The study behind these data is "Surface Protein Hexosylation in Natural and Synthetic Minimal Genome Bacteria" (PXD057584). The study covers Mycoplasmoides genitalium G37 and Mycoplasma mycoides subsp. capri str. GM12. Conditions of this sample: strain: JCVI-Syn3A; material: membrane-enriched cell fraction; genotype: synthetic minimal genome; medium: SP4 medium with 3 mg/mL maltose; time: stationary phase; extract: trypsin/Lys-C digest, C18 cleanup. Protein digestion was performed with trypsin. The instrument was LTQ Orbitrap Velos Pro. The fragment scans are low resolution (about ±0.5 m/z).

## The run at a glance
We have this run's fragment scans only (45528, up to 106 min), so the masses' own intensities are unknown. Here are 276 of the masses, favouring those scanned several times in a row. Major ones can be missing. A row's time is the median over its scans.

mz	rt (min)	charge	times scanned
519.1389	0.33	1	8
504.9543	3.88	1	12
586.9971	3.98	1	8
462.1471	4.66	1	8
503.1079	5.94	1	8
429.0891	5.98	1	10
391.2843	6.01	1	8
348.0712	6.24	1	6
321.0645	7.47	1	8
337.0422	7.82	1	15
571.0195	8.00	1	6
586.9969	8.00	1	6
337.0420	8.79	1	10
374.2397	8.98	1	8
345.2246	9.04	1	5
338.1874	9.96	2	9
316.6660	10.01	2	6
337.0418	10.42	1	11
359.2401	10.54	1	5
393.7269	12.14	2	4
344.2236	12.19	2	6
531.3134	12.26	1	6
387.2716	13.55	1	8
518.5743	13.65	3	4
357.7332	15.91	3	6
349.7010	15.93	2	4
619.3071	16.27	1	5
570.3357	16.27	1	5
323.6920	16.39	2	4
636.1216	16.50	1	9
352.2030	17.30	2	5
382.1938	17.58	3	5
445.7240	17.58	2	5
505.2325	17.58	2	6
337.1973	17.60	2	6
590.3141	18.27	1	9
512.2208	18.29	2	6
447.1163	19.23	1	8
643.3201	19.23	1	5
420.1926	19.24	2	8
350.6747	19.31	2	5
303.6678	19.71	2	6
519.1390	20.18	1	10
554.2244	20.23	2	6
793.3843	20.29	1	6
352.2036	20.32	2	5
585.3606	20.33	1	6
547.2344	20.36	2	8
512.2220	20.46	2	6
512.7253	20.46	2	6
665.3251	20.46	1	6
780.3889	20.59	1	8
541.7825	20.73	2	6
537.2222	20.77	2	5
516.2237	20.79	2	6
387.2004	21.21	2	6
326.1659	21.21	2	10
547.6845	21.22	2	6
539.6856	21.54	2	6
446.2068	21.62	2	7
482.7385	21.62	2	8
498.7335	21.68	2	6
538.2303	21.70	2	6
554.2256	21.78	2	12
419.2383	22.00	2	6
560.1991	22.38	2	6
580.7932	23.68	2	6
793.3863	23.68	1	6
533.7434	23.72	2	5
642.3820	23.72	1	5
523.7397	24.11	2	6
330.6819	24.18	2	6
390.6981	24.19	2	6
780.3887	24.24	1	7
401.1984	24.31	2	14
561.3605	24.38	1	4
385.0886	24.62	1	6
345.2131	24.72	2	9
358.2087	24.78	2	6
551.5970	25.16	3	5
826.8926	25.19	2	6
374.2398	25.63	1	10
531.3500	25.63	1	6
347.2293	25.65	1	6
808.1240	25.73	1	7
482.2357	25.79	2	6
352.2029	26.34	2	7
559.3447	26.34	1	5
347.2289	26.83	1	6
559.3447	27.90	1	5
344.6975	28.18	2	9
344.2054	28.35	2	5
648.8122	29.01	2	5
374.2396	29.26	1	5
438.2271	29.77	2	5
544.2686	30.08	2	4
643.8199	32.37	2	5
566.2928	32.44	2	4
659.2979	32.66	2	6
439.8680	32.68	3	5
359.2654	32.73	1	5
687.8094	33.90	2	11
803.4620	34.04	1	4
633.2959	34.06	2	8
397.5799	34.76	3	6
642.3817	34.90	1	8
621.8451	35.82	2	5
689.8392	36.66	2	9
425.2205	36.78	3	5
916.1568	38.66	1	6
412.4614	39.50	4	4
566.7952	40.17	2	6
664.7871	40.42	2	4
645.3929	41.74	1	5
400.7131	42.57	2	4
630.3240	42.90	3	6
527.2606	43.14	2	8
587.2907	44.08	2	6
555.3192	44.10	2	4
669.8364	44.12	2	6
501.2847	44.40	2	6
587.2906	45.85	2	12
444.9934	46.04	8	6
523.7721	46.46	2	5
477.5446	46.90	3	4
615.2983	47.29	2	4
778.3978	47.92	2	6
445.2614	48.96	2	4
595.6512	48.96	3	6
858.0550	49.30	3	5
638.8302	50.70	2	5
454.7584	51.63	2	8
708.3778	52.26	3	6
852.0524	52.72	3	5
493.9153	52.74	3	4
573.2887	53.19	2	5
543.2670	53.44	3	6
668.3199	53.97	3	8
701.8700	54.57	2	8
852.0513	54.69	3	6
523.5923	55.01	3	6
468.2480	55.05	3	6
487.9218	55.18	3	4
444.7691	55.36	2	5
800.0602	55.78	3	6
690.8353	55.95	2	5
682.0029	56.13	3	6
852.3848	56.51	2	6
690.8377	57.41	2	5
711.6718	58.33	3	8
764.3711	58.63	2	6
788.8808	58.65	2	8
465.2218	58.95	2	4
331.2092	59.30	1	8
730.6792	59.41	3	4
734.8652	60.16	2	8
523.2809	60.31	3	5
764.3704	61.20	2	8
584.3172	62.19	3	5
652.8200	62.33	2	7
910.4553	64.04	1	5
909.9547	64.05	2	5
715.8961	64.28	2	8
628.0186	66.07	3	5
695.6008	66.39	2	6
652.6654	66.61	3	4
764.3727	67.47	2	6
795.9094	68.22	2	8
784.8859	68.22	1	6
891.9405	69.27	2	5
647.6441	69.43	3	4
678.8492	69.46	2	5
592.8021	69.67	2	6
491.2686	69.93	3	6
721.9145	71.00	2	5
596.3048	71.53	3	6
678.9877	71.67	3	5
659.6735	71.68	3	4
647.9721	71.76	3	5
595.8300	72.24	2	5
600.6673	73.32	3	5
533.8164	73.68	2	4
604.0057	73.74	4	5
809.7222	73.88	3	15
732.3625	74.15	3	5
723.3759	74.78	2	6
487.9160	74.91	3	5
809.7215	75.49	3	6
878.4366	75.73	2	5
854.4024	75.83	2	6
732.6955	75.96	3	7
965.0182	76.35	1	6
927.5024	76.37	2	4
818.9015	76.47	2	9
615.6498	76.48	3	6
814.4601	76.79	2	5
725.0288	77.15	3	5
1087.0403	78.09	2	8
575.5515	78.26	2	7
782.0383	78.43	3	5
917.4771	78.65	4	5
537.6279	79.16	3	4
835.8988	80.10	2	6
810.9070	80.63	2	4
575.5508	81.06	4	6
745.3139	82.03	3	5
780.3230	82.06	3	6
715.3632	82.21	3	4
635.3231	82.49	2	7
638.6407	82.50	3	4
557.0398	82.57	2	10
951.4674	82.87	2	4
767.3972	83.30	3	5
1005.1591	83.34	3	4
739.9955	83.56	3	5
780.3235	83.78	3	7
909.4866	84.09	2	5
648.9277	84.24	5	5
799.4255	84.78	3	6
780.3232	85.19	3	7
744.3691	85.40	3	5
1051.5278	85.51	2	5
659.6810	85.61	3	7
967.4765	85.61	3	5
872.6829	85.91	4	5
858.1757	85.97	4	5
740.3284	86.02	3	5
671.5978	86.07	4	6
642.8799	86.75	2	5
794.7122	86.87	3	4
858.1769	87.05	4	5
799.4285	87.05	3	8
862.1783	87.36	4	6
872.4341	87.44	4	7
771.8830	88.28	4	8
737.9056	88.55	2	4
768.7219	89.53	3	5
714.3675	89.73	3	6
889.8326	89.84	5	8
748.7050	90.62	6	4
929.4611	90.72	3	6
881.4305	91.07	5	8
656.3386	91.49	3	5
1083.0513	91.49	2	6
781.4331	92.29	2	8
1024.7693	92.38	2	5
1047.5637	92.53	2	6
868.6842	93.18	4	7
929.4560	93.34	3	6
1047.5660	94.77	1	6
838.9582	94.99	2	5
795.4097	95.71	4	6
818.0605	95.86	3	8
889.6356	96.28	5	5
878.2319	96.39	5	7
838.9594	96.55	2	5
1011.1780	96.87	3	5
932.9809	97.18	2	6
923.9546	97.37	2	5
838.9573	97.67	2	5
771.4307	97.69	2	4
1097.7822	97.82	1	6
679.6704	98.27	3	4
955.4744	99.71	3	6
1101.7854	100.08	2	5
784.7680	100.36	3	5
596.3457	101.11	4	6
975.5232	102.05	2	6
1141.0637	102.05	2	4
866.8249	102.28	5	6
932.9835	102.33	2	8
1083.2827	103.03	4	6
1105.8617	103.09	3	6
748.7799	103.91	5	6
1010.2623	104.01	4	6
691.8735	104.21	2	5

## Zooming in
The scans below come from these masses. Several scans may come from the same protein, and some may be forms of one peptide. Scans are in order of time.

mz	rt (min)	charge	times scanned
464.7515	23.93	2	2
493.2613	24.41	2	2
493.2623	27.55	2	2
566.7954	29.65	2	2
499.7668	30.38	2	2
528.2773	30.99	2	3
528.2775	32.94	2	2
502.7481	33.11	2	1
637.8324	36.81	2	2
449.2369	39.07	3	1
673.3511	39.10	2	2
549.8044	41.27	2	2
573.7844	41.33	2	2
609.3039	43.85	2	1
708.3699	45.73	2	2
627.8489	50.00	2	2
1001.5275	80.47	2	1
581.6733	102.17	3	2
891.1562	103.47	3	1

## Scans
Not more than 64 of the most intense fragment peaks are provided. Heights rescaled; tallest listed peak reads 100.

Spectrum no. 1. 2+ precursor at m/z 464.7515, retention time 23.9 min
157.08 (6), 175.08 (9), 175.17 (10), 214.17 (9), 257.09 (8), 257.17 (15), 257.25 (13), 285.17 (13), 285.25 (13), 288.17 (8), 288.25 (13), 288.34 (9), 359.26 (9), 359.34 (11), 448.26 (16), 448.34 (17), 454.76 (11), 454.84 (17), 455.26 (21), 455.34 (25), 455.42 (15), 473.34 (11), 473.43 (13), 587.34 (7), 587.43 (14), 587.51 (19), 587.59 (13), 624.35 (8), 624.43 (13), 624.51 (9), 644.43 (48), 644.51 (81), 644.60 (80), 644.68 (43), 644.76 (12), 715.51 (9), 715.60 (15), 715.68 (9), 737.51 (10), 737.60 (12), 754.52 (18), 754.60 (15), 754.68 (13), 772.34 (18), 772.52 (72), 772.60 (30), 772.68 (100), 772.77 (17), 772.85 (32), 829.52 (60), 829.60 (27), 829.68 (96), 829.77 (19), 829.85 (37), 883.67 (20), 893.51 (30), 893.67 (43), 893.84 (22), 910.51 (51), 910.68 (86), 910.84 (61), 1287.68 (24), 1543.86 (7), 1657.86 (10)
Explained peaks:
157.08,b2
175.17,y1
214.17,b3
257.25,a4
285.17,b4
288.25,y2
359.34,y3
455.42,y4-H2O
473.43,y4
587.51,y5
624.43,b8-NH3
644.51,y6
715.60,y7
737.60,b9-NH3
754.52,b9
772.68,y8
829.68,y9
Match: VGGAGNNAIR
Est. probability: 90%
Competing matches: none

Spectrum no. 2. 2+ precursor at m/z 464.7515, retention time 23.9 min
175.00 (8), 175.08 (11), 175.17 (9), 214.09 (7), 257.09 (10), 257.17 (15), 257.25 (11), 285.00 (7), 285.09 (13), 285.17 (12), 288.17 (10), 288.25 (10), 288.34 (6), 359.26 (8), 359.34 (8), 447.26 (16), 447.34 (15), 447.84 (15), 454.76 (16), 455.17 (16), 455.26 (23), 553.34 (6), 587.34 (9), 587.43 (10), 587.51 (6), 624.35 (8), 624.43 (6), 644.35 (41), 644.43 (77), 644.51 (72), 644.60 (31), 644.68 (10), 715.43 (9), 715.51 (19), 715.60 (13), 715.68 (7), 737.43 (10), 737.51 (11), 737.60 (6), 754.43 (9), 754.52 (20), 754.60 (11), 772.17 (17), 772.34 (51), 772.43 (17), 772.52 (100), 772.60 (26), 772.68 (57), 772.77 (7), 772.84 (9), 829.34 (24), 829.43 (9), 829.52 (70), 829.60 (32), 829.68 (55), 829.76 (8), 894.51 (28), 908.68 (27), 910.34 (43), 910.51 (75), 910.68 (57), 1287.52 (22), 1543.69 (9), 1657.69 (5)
Same precursor as scan 1 and at about the same time. Recurring here: that scan's y1, y2, y3, y5, y6, y7, y8 and y9.
Explained peaks:
175.08,y1
214.09,b3
257.17,a4
285.09,b4
288.25,y2
359.26,y3
553.34,b7-NH3
587.43,y5
624.35,b8-NH3
644.43,y6
715.51,y7
737.51,b9-NH3
754.52,b9
772.52,y8
829.52,y9
Match: VGGAGNNAIR
Est. probability: 90%
Competing matches: none

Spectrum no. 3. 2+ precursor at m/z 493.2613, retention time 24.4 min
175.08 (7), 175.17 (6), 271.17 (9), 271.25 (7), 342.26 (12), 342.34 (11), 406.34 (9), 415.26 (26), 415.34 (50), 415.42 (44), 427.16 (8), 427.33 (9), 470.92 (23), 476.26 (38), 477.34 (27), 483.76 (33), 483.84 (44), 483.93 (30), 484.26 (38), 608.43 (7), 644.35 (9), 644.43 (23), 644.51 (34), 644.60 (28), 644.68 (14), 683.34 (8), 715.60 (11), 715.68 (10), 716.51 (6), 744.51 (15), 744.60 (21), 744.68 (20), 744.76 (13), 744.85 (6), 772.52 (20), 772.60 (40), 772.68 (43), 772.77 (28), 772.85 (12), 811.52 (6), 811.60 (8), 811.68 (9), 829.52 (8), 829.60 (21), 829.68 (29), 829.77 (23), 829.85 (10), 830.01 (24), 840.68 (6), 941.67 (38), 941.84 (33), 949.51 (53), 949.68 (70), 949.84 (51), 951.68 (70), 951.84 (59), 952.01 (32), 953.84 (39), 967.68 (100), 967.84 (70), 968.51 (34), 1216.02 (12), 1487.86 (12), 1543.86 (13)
Explained peaks:
175.17,y1
342.26,b5
415.34,y9 2+
483.84,precursor-H2O 2+
644.51,y6
715.60,y7
772.68,y8
811.68,b10
829.68,y9
Match: GVGGAGNNAIR
Est. probability: 40%
Competing matches: none

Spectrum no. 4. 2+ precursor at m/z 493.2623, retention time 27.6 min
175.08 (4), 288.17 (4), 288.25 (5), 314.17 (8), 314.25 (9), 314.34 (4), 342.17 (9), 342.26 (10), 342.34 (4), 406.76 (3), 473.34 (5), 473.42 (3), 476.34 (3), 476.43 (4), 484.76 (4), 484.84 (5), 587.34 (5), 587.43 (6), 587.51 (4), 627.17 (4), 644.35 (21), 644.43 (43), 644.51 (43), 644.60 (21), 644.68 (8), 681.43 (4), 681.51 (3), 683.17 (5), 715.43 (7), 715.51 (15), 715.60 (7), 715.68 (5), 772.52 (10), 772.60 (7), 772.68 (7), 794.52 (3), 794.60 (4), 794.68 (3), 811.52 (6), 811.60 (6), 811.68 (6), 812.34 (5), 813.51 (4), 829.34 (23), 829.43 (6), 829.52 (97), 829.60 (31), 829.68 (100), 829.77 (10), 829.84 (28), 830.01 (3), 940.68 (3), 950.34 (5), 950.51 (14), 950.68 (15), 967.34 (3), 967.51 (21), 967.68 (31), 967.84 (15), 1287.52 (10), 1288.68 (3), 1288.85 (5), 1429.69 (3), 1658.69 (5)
Compared with scan 1, this peptide measures about 57.02 Da heavier. Shared peaks include that scan's y1, y2, y4, y5, y6, y7, y8 and y9. Moved by the same mass: scan 1's b4 to 342.26 (b5 here), b9 to 811.60 (b10 here).
Explained peaks:
175.08,y1
288.25,y2
342.26,b5
473.34,y4
587.43,y5
644.43,y6
681.43,b9-NH3
715.51,y7
772.52,y8
794.60,b10-NH3
811.60,b10
829.68,y9
Match: GVGGAGNNAIR
Est. probability: 90%
Competing matches: none

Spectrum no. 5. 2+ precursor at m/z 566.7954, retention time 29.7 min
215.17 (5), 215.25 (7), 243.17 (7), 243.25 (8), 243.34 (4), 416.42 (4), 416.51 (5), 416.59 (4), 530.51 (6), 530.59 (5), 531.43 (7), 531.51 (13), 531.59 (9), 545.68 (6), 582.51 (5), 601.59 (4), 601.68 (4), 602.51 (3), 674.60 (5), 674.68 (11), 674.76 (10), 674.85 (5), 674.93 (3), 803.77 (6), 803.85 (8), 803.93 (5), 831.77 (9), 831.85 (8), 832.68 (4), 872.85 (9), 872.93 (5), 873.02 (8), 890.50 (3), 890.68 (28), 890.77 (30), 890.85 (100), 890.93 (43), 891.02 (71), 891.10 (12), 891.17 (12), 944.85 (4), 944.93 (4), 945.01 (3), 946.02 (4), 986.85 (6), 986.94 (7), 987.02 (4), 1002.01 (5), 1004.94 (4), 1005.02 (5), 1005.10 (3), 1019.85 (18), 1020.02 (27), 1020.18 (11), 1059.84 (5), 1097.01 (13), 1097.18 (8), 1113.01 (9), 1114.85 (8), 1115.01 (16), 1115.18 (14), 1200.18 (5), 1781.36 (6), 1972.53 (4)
Explained peaks:
243.25,b2
416.51,y3
545.68,y4
674.68,y5
803.85,y6
872.85,y7-H2O
890.85,y7
986.94,b8
1019.85,y8
Match: IESEEELRK
Est. probability: 90%
Competing matches: none

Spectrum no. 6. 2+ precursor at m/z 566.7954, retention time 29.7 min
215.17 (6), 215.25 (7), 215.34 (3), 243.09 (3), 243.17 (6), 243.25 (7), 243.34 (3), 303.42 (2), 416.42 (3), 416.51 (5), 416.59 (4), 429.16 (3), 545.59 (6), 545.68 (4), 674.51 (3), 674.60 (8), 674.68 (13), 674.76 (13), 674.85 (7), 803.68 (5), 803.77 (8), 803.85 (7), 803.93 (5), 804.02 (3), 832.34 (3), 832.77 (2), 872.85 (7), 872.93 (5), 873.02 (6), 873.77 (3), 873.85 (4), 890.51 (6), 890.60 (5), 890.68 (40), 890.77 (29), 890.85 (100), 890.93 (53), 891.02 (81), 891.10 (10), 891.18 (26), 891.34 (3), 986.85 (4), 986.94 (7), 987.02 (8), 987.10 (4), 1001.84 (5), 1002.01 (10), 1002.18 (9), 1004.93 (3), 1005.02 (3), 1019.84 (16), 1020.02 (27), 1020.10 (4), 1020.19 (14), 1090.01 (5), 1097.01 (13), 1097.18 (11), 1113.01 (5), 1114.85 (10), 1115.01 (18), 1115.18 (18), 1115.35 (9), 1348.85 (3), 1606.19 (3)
The same precursor as scan 5 and at about the same time. Recurring here: that scan's b2, b8, y3, y4, y5, y6, y7 and y8.
Explained peaks:
215.34,a2
243.25,b2
303.42,y2
416.51,y3
545.59,y4
674.68,y5
803.77,y6
872.85,y7-H2O
890.85,y7
986.94,b8
1001.84,y8-H2O
1019.84,y8
Match: IESEEELRK
Est. probability: 90%
Competing matches: none

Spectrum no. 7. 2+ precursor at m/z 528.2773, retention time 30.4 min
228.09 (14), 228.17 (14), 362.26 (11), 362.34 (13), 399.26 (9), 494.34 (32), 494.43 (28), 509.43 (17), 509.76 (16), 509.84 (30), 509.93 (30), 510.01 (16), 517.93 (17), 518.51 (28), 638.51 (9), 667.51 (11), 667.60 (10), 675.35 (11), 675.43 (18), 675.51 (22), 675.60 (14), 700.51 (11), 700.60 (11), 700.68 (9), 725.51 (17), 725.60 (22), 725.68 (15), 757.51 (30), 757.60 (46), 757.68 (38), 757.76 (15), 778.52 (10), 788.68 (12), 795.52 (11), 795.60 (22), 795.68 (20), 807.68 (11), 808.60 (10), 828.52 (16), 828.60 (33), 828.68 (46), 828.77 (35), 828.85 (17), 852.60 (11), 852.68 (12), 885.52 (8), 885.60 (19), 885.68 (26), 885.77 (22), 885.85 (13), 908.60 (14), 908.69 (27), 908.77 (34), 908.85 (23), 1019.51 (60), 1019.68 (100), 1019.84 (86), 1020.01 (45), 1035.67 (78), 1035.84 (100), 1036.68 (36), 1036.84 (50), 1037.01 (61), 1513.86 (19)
Explained peaks:
228.17,b3
509.43,b7-H2O
700.51,y7
725.60,a9
757.60,y8
828.68,y9
852.68,b10
885.68,y10
Match: GLGAGGNPEVGK
Est. probability: 90%
Competing matches: none

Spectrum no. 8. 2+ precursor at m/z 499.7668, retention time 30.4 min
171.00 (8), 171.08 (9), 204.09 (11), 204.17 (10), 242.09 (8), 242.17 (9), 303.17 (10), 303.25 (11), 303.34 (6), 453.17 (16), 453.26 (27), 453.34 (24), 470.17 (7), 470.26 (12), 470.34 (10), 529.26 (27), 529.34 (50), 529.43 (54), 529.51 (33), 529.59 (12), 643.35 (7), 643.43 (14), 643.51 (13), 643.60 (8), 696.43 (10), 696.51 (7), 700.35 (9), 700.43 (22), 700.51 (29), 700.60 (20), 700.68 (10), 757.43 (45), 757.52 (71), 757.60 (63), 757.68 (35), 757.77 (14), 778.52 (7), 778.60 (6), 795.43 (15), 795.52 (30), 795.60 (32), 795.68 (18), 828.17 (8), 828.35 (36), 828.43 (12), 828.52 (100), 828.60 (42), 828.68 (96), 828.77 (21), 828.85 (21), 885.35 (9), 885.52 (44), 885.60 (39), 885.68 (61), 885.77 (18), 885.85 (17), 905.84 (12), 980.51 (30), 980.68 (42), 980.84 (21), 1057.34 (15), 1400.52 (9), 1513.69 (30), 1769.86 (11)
Relative to scan 7, the neutral mass is about 57.02 Da lighter. Recurring here: that scan's y7, y8, y9 and y10. Moved by the same mass: scan 7's b3 to 171.08 (b2 here), b10 to 795.60 (b9 here).
Explained peaks:
171.08,b2
204.09,y2
242.17,b3
303.25,y3
453.26,b6-NH3
470.26,b6
529.43,y5
643.43,y6
696.43,b8
700.51,y7
757.52,y8
778.52,b9-NH3
795.60,b9
828.52,y9
885.68,y10
Match: LGAGGNPEVGK
Est. probability: 90%
Competing matches: none

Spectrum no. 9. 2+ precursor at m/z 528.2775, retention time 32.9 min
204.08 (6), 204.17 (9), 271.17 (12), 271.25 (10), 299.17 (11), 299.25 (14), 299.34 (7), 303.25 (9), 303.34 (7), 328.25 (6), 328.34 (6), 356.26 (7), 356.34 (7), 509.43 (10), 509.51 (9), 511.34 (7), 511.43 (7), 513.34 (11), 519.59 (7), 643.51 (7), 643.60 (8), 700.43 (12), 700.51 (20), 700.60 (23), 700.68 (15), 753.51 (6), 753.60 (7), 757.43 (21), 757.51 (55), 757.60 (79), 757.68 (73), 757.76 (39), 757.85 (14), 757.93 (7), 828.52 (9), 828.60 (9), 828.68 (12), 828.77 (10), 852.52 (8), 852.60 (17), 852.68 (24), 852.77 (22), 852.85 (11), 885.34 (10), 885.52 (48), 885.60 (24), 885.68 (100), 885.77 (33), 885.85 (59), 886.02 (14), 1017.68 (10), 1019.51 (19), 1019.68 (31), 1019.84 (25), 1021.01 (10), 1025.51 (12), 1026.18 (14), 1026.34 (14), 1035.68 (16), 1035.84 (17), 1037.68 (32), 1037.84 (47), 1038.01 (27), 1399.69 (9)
The same precursor as scan 7, but 3 min later. Recurring here: scan 7's b10, y7, y8, y9 and y10.
Explained peaks:
204.17,y2
271.25,a4
299.25,b4
303.25,y3
328.25,a5
356.26,b5
509.43,b7-H2O
511.43,y5-H2O
519.59,precursor-H2O 2+
643.60,y6
700.60,y7
753.60,b9
757.60,y8
828.68,y9
852.68,b10
885.68,y10
Match: GLGAGGNPEVGK
Est. probability: 90%
Competing matches: none

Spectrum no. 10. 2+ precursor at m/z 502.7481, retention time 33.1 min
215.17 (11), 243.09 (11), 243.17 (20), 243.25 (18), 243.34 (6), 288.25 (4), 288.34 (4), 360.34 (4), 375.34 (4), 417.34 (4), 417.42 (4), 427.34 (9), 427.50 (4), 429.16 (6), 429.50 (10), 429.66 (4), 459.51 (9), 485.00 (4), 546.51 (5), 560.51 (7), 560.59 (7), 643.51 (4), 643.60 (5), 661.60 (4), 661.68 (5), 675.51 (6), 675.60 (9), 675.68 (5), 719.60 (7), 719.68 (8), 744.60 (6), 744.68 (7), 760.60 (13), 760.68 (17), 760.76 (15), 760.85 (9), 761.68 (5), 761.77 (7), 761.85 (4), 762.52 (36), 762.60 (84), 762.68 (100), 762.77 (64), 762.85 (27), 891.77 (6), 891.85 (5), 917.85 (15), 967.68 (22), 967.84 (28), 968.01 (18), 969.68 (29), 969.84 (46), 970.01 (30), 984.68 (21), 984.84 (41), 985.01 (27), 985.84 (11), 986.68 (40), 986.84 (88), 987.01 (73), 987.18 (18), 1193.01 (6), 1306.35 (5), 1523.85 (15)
Compared with scan 5, this peptide measures about 128.09 Da lighter. Shared peaks include scan 5's b2. Moved by the same mass: that scan's y3 to 288.34 (y2 here), y4 to 417.42 (y3 here), y5 to 546.51 (y4 here), y6 to 675.60 (y5 here), y7 to 762.68 (y6 here).
Explained peaks:
215.17,a2
243.17,b2
288.34,y2
417.42,y3
459.51,b4
546.51,y4
560.51,a5
675.60,y5
744.68,y6-H2O
762.68,y6
891.77,y7
Match: IESEEELR
Est. probability: 85%
Competing matches: none

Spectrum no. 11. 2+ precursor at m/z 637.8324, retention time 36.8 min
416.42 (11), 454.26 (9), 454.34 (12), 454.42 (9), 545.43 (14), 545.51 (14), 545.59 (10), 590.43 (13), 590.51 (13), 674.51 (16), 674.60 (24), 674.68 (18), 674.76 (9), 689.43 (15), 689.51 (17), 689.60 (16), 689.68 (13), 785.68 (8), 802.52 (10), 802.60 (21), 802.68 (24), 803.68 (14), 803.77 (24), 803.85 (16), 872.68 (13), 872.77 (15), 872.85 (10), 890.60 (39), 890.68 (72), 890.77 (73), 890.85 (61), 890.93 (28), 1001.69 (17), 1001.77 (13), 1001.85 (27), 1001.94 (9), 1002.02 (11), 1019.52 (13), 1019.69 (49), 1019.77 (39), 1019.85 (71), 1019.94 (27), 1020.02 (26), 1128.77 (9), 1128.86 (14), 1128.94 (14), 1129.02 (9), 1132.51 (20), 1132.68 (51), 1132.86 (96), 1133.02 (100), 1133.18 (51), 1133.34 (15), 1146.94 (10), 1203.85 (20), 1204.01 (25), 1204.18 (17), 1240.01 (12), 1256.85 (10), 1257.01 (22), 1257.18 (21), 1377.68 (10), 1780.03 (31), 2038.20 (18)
Against scan 5, the neutral mass is about 142.07 Da heavier. The peaks in common include that scan's y3, y4, y5, y7 and y8. Shifted by that mass: scan 5's b8 to 1128.94 (b10 here).
Explained peaks:
416.42,y3
454.34,b5-H2O
545.51,y4
674.60,y5
785.68,y6-H2O
872.77,y7-H2O
890.77,y7
1001.69,y8-H2O
1019.85,y8
1128.94,b10
1133.02,y9
1204.01,y10
Match: AAIESEEELRK
Est. probability: 90%
Competing matches: none

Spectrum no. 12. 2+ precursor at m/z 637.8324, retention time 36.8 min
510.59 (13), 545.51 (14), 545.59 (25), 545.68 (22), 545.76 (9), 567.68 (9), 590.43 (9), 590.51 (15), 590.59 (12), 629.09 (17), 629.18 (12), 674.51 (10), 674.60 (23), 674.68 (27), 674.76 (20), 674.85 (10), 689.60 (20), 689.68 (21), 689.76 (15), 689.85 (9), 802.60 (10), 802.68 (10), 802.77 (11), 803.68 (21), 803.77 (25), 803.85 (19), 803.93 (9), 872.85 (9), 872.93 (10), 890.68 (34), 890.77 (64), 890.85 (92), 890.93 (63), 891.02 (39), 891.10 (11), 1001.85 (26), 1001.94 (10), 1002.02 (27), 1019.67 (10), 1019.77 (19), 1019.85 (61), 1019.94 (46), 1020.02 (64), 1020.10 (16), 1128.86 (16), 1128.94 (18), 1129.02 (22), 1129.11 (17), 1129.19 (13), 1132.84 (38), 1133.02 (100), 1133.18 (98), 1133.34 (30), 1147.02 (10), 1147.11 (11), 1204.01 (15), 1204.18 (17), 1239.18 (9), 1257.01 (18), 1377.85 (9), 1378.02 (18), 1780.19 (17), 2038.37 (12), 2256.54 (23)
The same precursor as scan 11 and at about the same time. The peaks in common include scan 11's b10, y4, y5, y7, y8, y9 and y10.
Explained peaks:
510.59,y8 2+
545.59,y4
629.09,precursor-H2O 2+
674.68,y5
803.77,y6
872.85,y7-H2O
890.85,y7
1001.85,y8-H2O
1019.85,y8
1129.02,b10
1133.02,y9
1204.01,y10
Match: AAIESEEELRK
Est. probability: 90%
Competing matches: none

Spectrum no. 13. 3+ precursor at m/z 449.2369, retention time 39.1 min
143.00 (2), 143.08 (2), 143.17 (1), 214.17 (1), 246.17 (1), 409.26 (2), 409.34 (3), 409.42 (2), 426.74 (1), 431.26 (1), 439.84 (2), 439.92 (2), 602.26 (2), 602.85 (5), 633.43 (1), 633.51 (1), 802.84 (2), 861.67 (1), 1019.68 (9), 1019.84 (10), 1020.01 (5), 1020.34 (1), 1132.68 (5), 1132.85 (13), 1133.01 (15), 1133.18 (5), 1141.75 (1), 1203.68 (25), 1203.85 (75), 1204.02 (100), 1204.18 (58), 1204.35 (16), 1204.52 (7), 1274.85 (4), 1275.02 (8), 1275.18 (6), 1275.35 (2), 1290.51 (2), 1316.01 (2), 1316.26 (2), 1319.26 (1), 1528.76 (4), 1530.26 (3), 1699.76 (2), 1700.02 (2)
Against scan 11, the neutral mass is about 71.04 Da heavier. Shared peaks include that scan's y8, y9 and y10.
Explained peaks:
143.08,b2
1019.84,y8
1133.01,y9
1204.02,y10
1275.02,y11
Match: AAAIESEEELRK
Est. probability: 90%
Competing matches: none

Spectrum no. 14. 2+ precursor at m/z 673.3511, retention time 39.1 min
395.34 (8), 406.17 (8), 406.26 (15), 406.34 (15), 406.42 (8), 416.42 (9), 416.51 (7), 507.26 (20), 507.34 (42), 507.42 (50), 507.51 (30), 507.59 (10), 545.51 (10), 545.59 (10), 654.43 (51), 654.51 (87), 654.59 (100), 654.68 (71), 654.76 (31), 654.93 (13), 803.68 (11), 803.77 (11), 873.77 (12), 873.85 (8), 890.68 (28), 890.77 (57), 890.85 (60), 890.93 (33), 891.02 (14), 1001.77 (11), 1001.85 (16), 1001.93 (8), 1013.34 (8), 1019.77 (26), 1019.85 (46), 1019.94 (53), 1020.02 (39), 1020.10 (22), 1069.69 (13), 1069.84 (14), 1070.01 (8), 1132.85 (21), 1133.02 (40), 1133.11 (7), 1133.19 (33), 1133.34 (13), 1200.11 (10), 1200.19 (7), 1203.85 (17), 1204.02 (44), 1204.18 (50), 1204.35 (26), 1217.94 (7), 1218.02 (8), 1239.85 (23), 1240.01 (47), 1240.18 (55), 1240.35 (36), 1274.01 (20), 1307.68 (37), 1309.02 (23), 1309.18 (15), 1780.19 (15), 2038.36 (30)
The same neutral mass as scan 13, at another charge and at about the same time. The peaks in common include scan 13's y8, y9 and y10.
Explained peaks:
416.42,y3
545.59,y4
654.59,b7-H2O
803.68,y6
873.77,y7-NH3
890.85,y7
1001.85,y8-H2O
1019.94,y8
1133.02,y9
1204.02,y10
Match: AAAIESEEELRK
Est. probability: 90%
Competing matches: none

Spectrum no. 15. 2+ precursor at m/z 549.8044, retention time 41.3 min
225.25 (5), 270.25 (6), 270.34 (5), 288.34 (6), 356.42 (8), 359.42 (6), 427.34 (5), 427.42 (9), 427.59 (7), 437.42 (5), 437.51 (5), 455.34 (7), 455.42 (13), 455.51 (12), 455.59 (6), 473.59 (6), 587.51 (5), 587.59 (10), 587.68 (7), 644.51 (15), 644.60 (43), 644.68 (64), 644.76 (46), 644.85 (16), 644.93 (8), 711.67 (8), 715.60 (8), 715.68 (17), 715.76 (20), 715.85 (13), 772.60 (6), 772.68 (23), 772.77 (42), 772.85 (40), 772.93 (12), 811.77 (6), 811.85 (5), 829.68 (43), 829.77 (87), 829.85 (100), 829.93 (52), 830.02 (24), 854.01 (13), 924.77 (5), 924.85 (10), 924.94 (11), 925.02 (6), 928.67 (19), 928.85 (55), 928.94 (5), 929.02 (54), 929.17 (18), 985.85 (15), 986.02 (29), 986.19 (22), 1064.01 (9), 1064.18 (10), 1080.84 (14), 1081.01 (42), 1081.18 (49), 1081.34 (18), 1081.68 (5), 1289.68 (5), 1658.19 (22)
Against scan 4, the neutral mass is about 113.08 Da heavier. Shared peaks include that scan's y2, y4, y5, y6, y7, y8 and y9. Shifted by that mass: scan 4's b10 to 924.94 (b11 here).
Explained peaks:
288.34,y2
356.42,a5
359.42,y3
427.59,a6
437.51,b6-H2O
455.42,b6 or y4-H2O
473.59,y4
587.59,y5
644.68,y6
715.76,y7
772.77,y8
811.77,b10
829.85,y9
924.94,b11
928.85,y10
985.85,y11
Match: LGVGGAGNNAIR
Est. probability: 90%
Competing matches: none

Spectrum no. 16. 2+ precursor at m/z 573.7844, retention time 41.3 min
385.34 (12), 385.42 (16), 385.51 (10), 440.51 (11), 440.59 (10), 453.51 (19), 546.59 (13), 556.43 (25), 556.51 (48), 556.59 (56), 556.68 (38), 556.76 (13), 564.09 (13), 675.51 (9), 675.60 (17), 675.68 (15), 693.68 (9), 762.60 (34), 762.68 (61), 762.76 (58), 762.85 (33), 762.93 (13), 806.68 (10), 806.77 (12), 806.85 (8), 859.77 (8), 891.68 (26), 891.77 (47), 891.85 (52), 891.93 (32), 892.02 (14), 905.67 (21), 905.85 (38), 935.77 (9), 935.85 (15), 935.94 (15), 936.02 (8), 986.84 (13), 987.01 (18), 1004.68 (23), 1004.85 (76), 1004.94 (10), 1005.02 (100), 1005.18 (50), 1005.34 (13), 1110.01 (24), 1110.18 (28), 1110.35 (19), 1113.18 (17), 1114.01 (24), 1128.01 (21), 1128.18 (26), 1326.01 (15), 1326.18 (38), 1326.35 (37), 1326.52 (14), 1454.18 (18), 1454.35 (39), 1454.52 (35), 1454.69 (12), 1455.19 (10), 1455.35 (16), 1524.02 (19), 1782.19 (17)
Against scan 11, the neutral mass is about 128.10 Da lighter. Moved by the same mass: that scan's y5 to 546.59 (y4 here), y7 to 762.68 (y6 here), y8 to 891.85 (y7 here), y9 to 1004.85 (y8 here).
Explained peaks:
385.42,b4
546.59,y4
675.60,y5
762.68,y6
859.77,b8
891.85,y7
986.84,y8-H2O
1004.85,y8
Match: AAIESEEELR
Est. probability: 65%
Competing matches: none

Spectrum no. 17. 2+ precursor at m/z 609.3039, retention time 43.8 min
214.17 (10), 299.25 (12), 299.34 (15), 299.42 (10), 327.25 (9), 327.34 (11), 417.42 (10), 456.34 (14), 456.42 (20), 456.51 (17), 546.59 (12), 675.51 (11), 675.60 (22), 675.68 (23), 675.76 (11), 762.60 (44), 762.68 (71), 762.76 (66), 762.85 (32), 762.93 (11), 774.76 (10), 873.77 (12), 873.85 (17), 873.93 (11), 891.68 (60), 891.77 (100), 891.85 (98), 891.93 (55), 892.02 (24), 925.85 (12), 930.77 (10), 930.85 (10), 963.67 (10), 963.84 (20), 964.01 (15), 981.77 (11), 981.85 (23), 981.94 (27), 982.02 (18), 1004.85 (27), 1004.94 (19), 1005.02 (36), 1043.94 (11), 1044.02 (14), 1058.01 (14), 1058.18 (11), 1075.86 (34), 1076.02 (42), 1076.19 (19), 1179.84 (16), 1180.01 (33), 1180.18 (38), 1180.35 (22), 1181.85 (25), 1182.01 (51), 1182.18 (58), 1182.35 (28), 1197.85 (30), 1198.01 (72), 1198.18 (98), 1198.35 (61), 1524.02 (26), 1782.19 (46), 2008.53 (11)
Compared with scan 14, this peptide measures about 128.09 Da lighter. Moved by the same mass: that scan's y4 to 417.42 (y3 here), y6 to 675.68 (y5 here), y7 to 762.68 (y6 here), y8 to 891.77 (y7 here), y9 to 1004.85 (y8 here).
Explained peaks:
299.42,a4
327.34,b4
417.42,y3
456.42,b5
546.59,y4
675.68,y5
762.68,y6
873.85,y7-H2O
891.77,y7
930.85,b9
1004.85,y8
1043.94,b10
1076.02,y9
Match: AAAIESEEELR
Est. probability: 90%
Competing matches: none

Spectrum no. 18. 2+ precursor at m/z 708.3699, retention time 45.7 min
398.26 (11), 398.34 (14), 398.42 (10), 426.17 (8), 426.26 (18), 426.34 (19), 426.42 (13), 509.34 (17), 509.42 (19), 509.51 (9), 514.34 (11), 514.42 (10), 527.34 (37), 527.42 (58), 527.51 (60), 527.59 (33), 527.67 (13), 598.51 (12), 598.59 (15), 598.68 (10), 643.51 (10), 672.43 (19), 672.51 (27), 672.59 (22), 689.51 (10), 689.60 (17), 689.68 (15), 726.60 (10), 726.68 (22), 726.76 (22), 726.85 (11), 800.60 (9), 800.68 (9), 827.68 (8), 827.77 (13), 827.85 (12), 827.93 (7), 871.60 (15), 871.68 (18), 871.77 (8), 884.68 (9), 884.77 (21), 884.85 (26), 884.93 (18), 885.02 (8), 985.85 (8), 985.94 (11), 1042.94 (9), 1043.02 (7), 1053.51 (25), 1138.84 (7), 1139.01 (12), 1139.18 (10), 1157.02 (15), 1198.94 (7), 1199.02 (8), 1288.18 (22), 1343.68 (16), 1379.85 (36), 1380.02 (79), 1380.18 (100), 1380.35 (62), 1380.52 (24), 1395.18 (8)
Explained peaks:
509.51,y5-H2O
514.34,b7-H2O
527.51,y5
598.59,y6
672.51,b9-H2O
726.68,y8
800.68,b11-H2O
827.77,y9
871.68,b12-H2O
884.85,y10
985.94,y11
1042.94,y12
1138.84,y14-H2O
1157.02,y14
1199.02,b15
Match: AGMGGGTGTGAAPVIAK
Est. probability: 90%
Competing matches: none

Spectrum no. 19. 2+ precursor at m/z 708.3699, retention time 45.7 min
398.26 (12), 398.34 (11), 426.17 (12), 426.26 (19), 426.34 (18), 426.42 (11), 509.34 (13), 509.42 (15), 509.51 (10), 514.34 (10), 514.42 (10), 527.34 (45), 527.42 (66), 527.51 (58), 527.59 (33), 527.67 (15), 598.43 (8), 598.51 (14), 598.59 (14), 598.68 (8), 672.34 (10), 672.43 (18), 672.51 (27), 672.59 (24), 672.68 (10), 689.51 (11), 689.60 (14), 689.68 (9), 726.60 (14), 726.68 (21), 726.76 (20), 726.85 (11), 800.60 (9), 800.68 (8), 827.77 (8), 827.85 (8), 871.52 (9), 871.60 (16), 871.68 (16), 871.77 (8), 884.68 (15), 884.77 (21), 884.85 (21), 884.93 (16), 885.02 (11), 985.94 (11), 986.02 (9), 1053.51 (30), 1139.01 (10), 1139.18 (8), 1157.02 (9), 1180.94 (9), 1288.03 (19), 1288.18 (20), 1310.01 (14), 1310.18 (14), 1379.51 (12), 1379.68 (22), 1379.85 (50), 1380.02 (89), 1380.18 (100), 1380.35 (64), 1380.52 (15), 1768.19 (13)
Same precursor as scan 18 and at about the same time. Recurring here: scan 18's y5, y6, y8, y9, y10, y11 and y14.
Explained peaks:
509.42,y5-H2O
514.34,b7-H2O
527.42,y5
598.51,y6
672.51,b9-H2O
726.68,y8
800.60,b11-H2O
827.85,y9
871.60,b12-H2O
884.85,y10
985.94,y11
1157.02,y14
1180.94,b15-H2O
1288.03,y15
Match: AGMGGGTGTGAAPVIAK
Est. probability: 90%
Competing matches: none

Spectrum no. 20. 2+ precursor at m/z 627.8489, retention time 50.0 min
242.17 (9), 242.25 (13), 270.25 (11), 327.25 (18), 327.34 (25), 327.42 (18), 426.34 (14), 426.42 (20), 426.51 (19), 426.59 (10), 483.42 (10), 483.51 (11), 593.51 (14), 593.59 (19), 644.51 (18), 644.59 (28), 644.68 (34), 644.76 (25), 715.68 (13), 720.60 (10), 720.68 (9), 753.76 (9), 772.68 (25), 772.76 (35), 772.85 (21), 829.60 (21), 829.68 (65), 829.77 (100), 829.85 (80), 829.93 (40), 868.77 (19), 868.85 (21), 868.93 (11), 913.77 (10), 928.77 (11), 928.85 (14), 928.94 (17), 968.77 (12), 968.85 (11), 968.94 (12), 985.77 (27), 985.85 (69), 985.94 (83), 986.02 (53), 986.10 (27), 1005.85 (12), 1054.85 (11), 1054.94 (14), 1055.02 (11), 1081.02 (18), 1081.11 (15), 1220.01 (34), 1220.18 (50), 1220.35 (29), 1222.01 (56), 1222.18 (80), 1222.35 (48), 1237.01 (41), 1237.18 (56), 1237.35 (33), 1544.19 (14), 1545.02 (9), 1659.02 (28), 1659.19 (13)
Explained peaks:
327.34,b3
426.42,b4
483.51,b5
593.59,b7-H2O
644.68,y6
715.68,y7
772.76,y8
829.77,y9
868.77,a10
928.94,y10
968.77,y11-NH3
985.94,y11
1081.02,b12
Match: [+57.0215]-VLGVGGAGNNAIR
Est. probability: 35%
Competing matches: none

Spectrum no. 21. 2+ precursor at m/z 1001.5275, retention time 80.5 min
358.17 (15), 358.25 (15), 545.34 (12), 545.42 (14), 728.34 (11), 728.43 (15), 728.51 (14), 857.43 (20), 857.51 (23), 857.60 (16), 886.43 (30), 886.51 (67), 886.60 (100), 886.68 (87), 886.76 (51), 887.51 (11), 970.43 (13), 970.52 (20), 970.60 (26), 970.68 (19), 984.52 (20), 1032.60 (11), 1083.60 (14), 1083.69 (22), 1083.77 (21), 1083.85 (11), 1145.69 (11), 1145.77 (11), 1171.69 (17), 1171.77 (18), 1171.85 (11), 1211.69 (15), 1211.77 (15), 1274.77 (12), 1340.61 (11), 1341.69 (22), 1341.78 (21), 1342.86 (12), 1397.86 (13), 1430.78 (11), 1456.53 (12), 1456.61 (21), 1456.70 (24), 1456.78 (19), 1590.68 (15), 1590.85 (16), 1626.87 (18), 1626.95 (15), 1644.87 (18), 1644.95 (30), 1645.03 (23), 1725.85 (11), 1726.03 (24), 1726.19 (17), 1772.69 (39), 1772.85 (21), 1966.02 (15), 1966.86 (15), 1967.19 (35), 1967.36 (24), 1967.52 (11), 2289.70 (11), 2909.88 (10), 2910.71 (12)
Explained peaks:
358.17,y3
728.43,y7
857.51,y8
970.60,y9
1032.60,b9
1083.69,y10
1145.69,b10
1211.69,y11
1274.77,b11
1397.86,y13
1430.78,b13-H2O
1626.87,b15-H2O
1644.95,b15
1726.03,y16
Match: YIINTDAQILESSPVPNK
Est. probability: 90%
Competing matches: none

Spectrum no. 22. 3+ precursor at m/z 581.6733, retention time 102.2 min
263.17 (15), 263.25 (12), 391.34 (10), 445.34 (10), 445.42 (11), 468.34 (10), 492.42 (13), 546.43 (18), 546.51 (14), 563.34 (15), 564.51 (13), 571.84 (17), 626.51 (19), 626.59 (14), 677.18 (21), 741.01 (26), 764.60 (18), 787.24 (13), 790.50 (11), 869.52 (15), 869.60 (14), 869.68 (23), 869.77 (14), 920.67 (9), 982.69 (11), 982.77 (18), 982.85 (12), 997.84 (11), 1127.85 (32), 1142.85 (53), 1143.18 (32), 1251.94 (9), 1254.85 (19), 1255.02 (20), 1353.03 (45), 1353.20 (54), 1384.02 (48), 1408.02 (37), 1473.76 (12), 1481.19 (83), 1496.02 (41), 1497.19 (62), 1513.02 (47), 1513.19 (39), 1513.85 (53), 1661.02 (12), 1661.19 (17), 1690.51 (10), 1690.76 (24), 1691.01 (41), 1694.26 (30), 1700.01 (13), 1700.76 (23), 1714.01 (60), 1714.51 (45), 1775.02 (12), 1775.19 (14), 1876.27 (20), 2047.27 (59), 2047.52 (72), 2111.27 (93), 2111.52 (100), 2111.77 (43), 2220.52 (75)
Explained peaks: none made
Match: unknown

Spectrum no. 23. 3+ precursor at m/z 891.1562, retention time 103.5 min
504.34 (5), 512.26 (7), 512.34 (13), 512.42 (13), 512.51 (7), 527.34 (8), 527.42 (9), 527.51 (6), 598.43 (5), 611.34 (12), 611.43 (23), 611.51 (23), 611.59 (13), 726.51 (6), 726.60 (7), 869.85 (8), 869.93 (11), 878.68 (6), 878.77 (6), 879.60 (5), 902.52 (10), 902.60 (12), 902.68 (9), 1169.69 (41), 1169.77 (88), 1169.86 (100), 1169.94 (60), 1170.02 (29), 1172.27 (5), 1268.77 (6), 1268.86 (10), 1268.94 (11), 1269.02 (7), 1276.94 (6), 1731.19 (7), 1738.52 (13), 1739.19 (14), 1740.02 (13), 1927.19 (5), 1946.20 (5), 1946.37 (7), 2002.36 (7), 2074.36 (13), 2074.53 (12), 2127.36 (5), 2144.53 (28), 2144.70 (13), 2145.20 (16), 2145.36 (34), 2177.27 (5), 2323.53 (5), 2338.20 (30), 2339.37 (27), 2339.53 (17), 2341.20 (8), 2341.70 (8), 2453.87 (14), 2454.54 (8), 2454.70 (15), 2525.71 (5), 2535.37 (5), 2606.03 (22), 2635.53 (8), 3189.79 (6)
Explained peaks: none made
Match: no confident match

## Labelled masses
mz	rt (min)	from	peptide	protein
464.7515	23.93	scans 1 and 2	VGGAGNNAIR	ftsZ
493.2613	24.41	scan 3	GVGGAGNNAIR (only a guess)	ftsZ, if the peptide is right
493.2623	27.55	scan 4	GVGGAGNNAIR	ftsZ
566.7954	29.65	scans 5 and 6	IESEEELRK	ftsZ
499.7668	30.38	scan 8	LGAGGNPEVGK	ftsZ
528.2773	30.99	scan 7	GLGAGGNPEVGK	ftsZ
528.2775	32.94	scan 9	GLGAGGNPEVGK	ftsZ
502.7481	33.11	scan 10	IESEEELR	ftsZ
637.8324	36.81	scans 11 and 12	AAIESEEELRK	ftsZ
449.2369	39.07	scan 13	AAAIESEEELRK	ftsZ
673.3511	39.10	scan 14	AAAIESEEELRK	ftsZ
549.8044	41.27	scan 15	LGVGGAGNNAIR	ftsZ
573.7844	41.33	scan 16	AAIESEEELR (uncertain)	ftsZ, if the peptide is right
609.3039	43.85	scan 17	AAAIESEEELR	ftsZ
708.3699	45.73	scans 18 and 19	AGMGGGTGTGAAPVIAK	ftsZ
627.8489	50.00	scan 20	[+57.0215]-VLGVGGAGNNAIR (only a guess)	ftsZ, if the peptide is right
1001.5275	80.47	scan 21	YIINTDAQILESSPVPNK	ftsZ
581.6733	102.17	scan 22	unknown	-
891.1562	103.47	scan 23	unknown	-

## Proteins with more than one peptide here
- Scans 1, 2, 4, 5, 6, 7, 8, 9, 10, 11, 12, 13, 14, 15, 17, 18, 19 and 21: 12 peptides of Cell division protein FtsZ (ftsZ, A0AAE2EJT1, Mycoplasma mycoides). These scans cover residues 14-25, 38-55, 65-88 and 100-116 of its 386 residues. Scans 3, 16 and 20 may belong here too.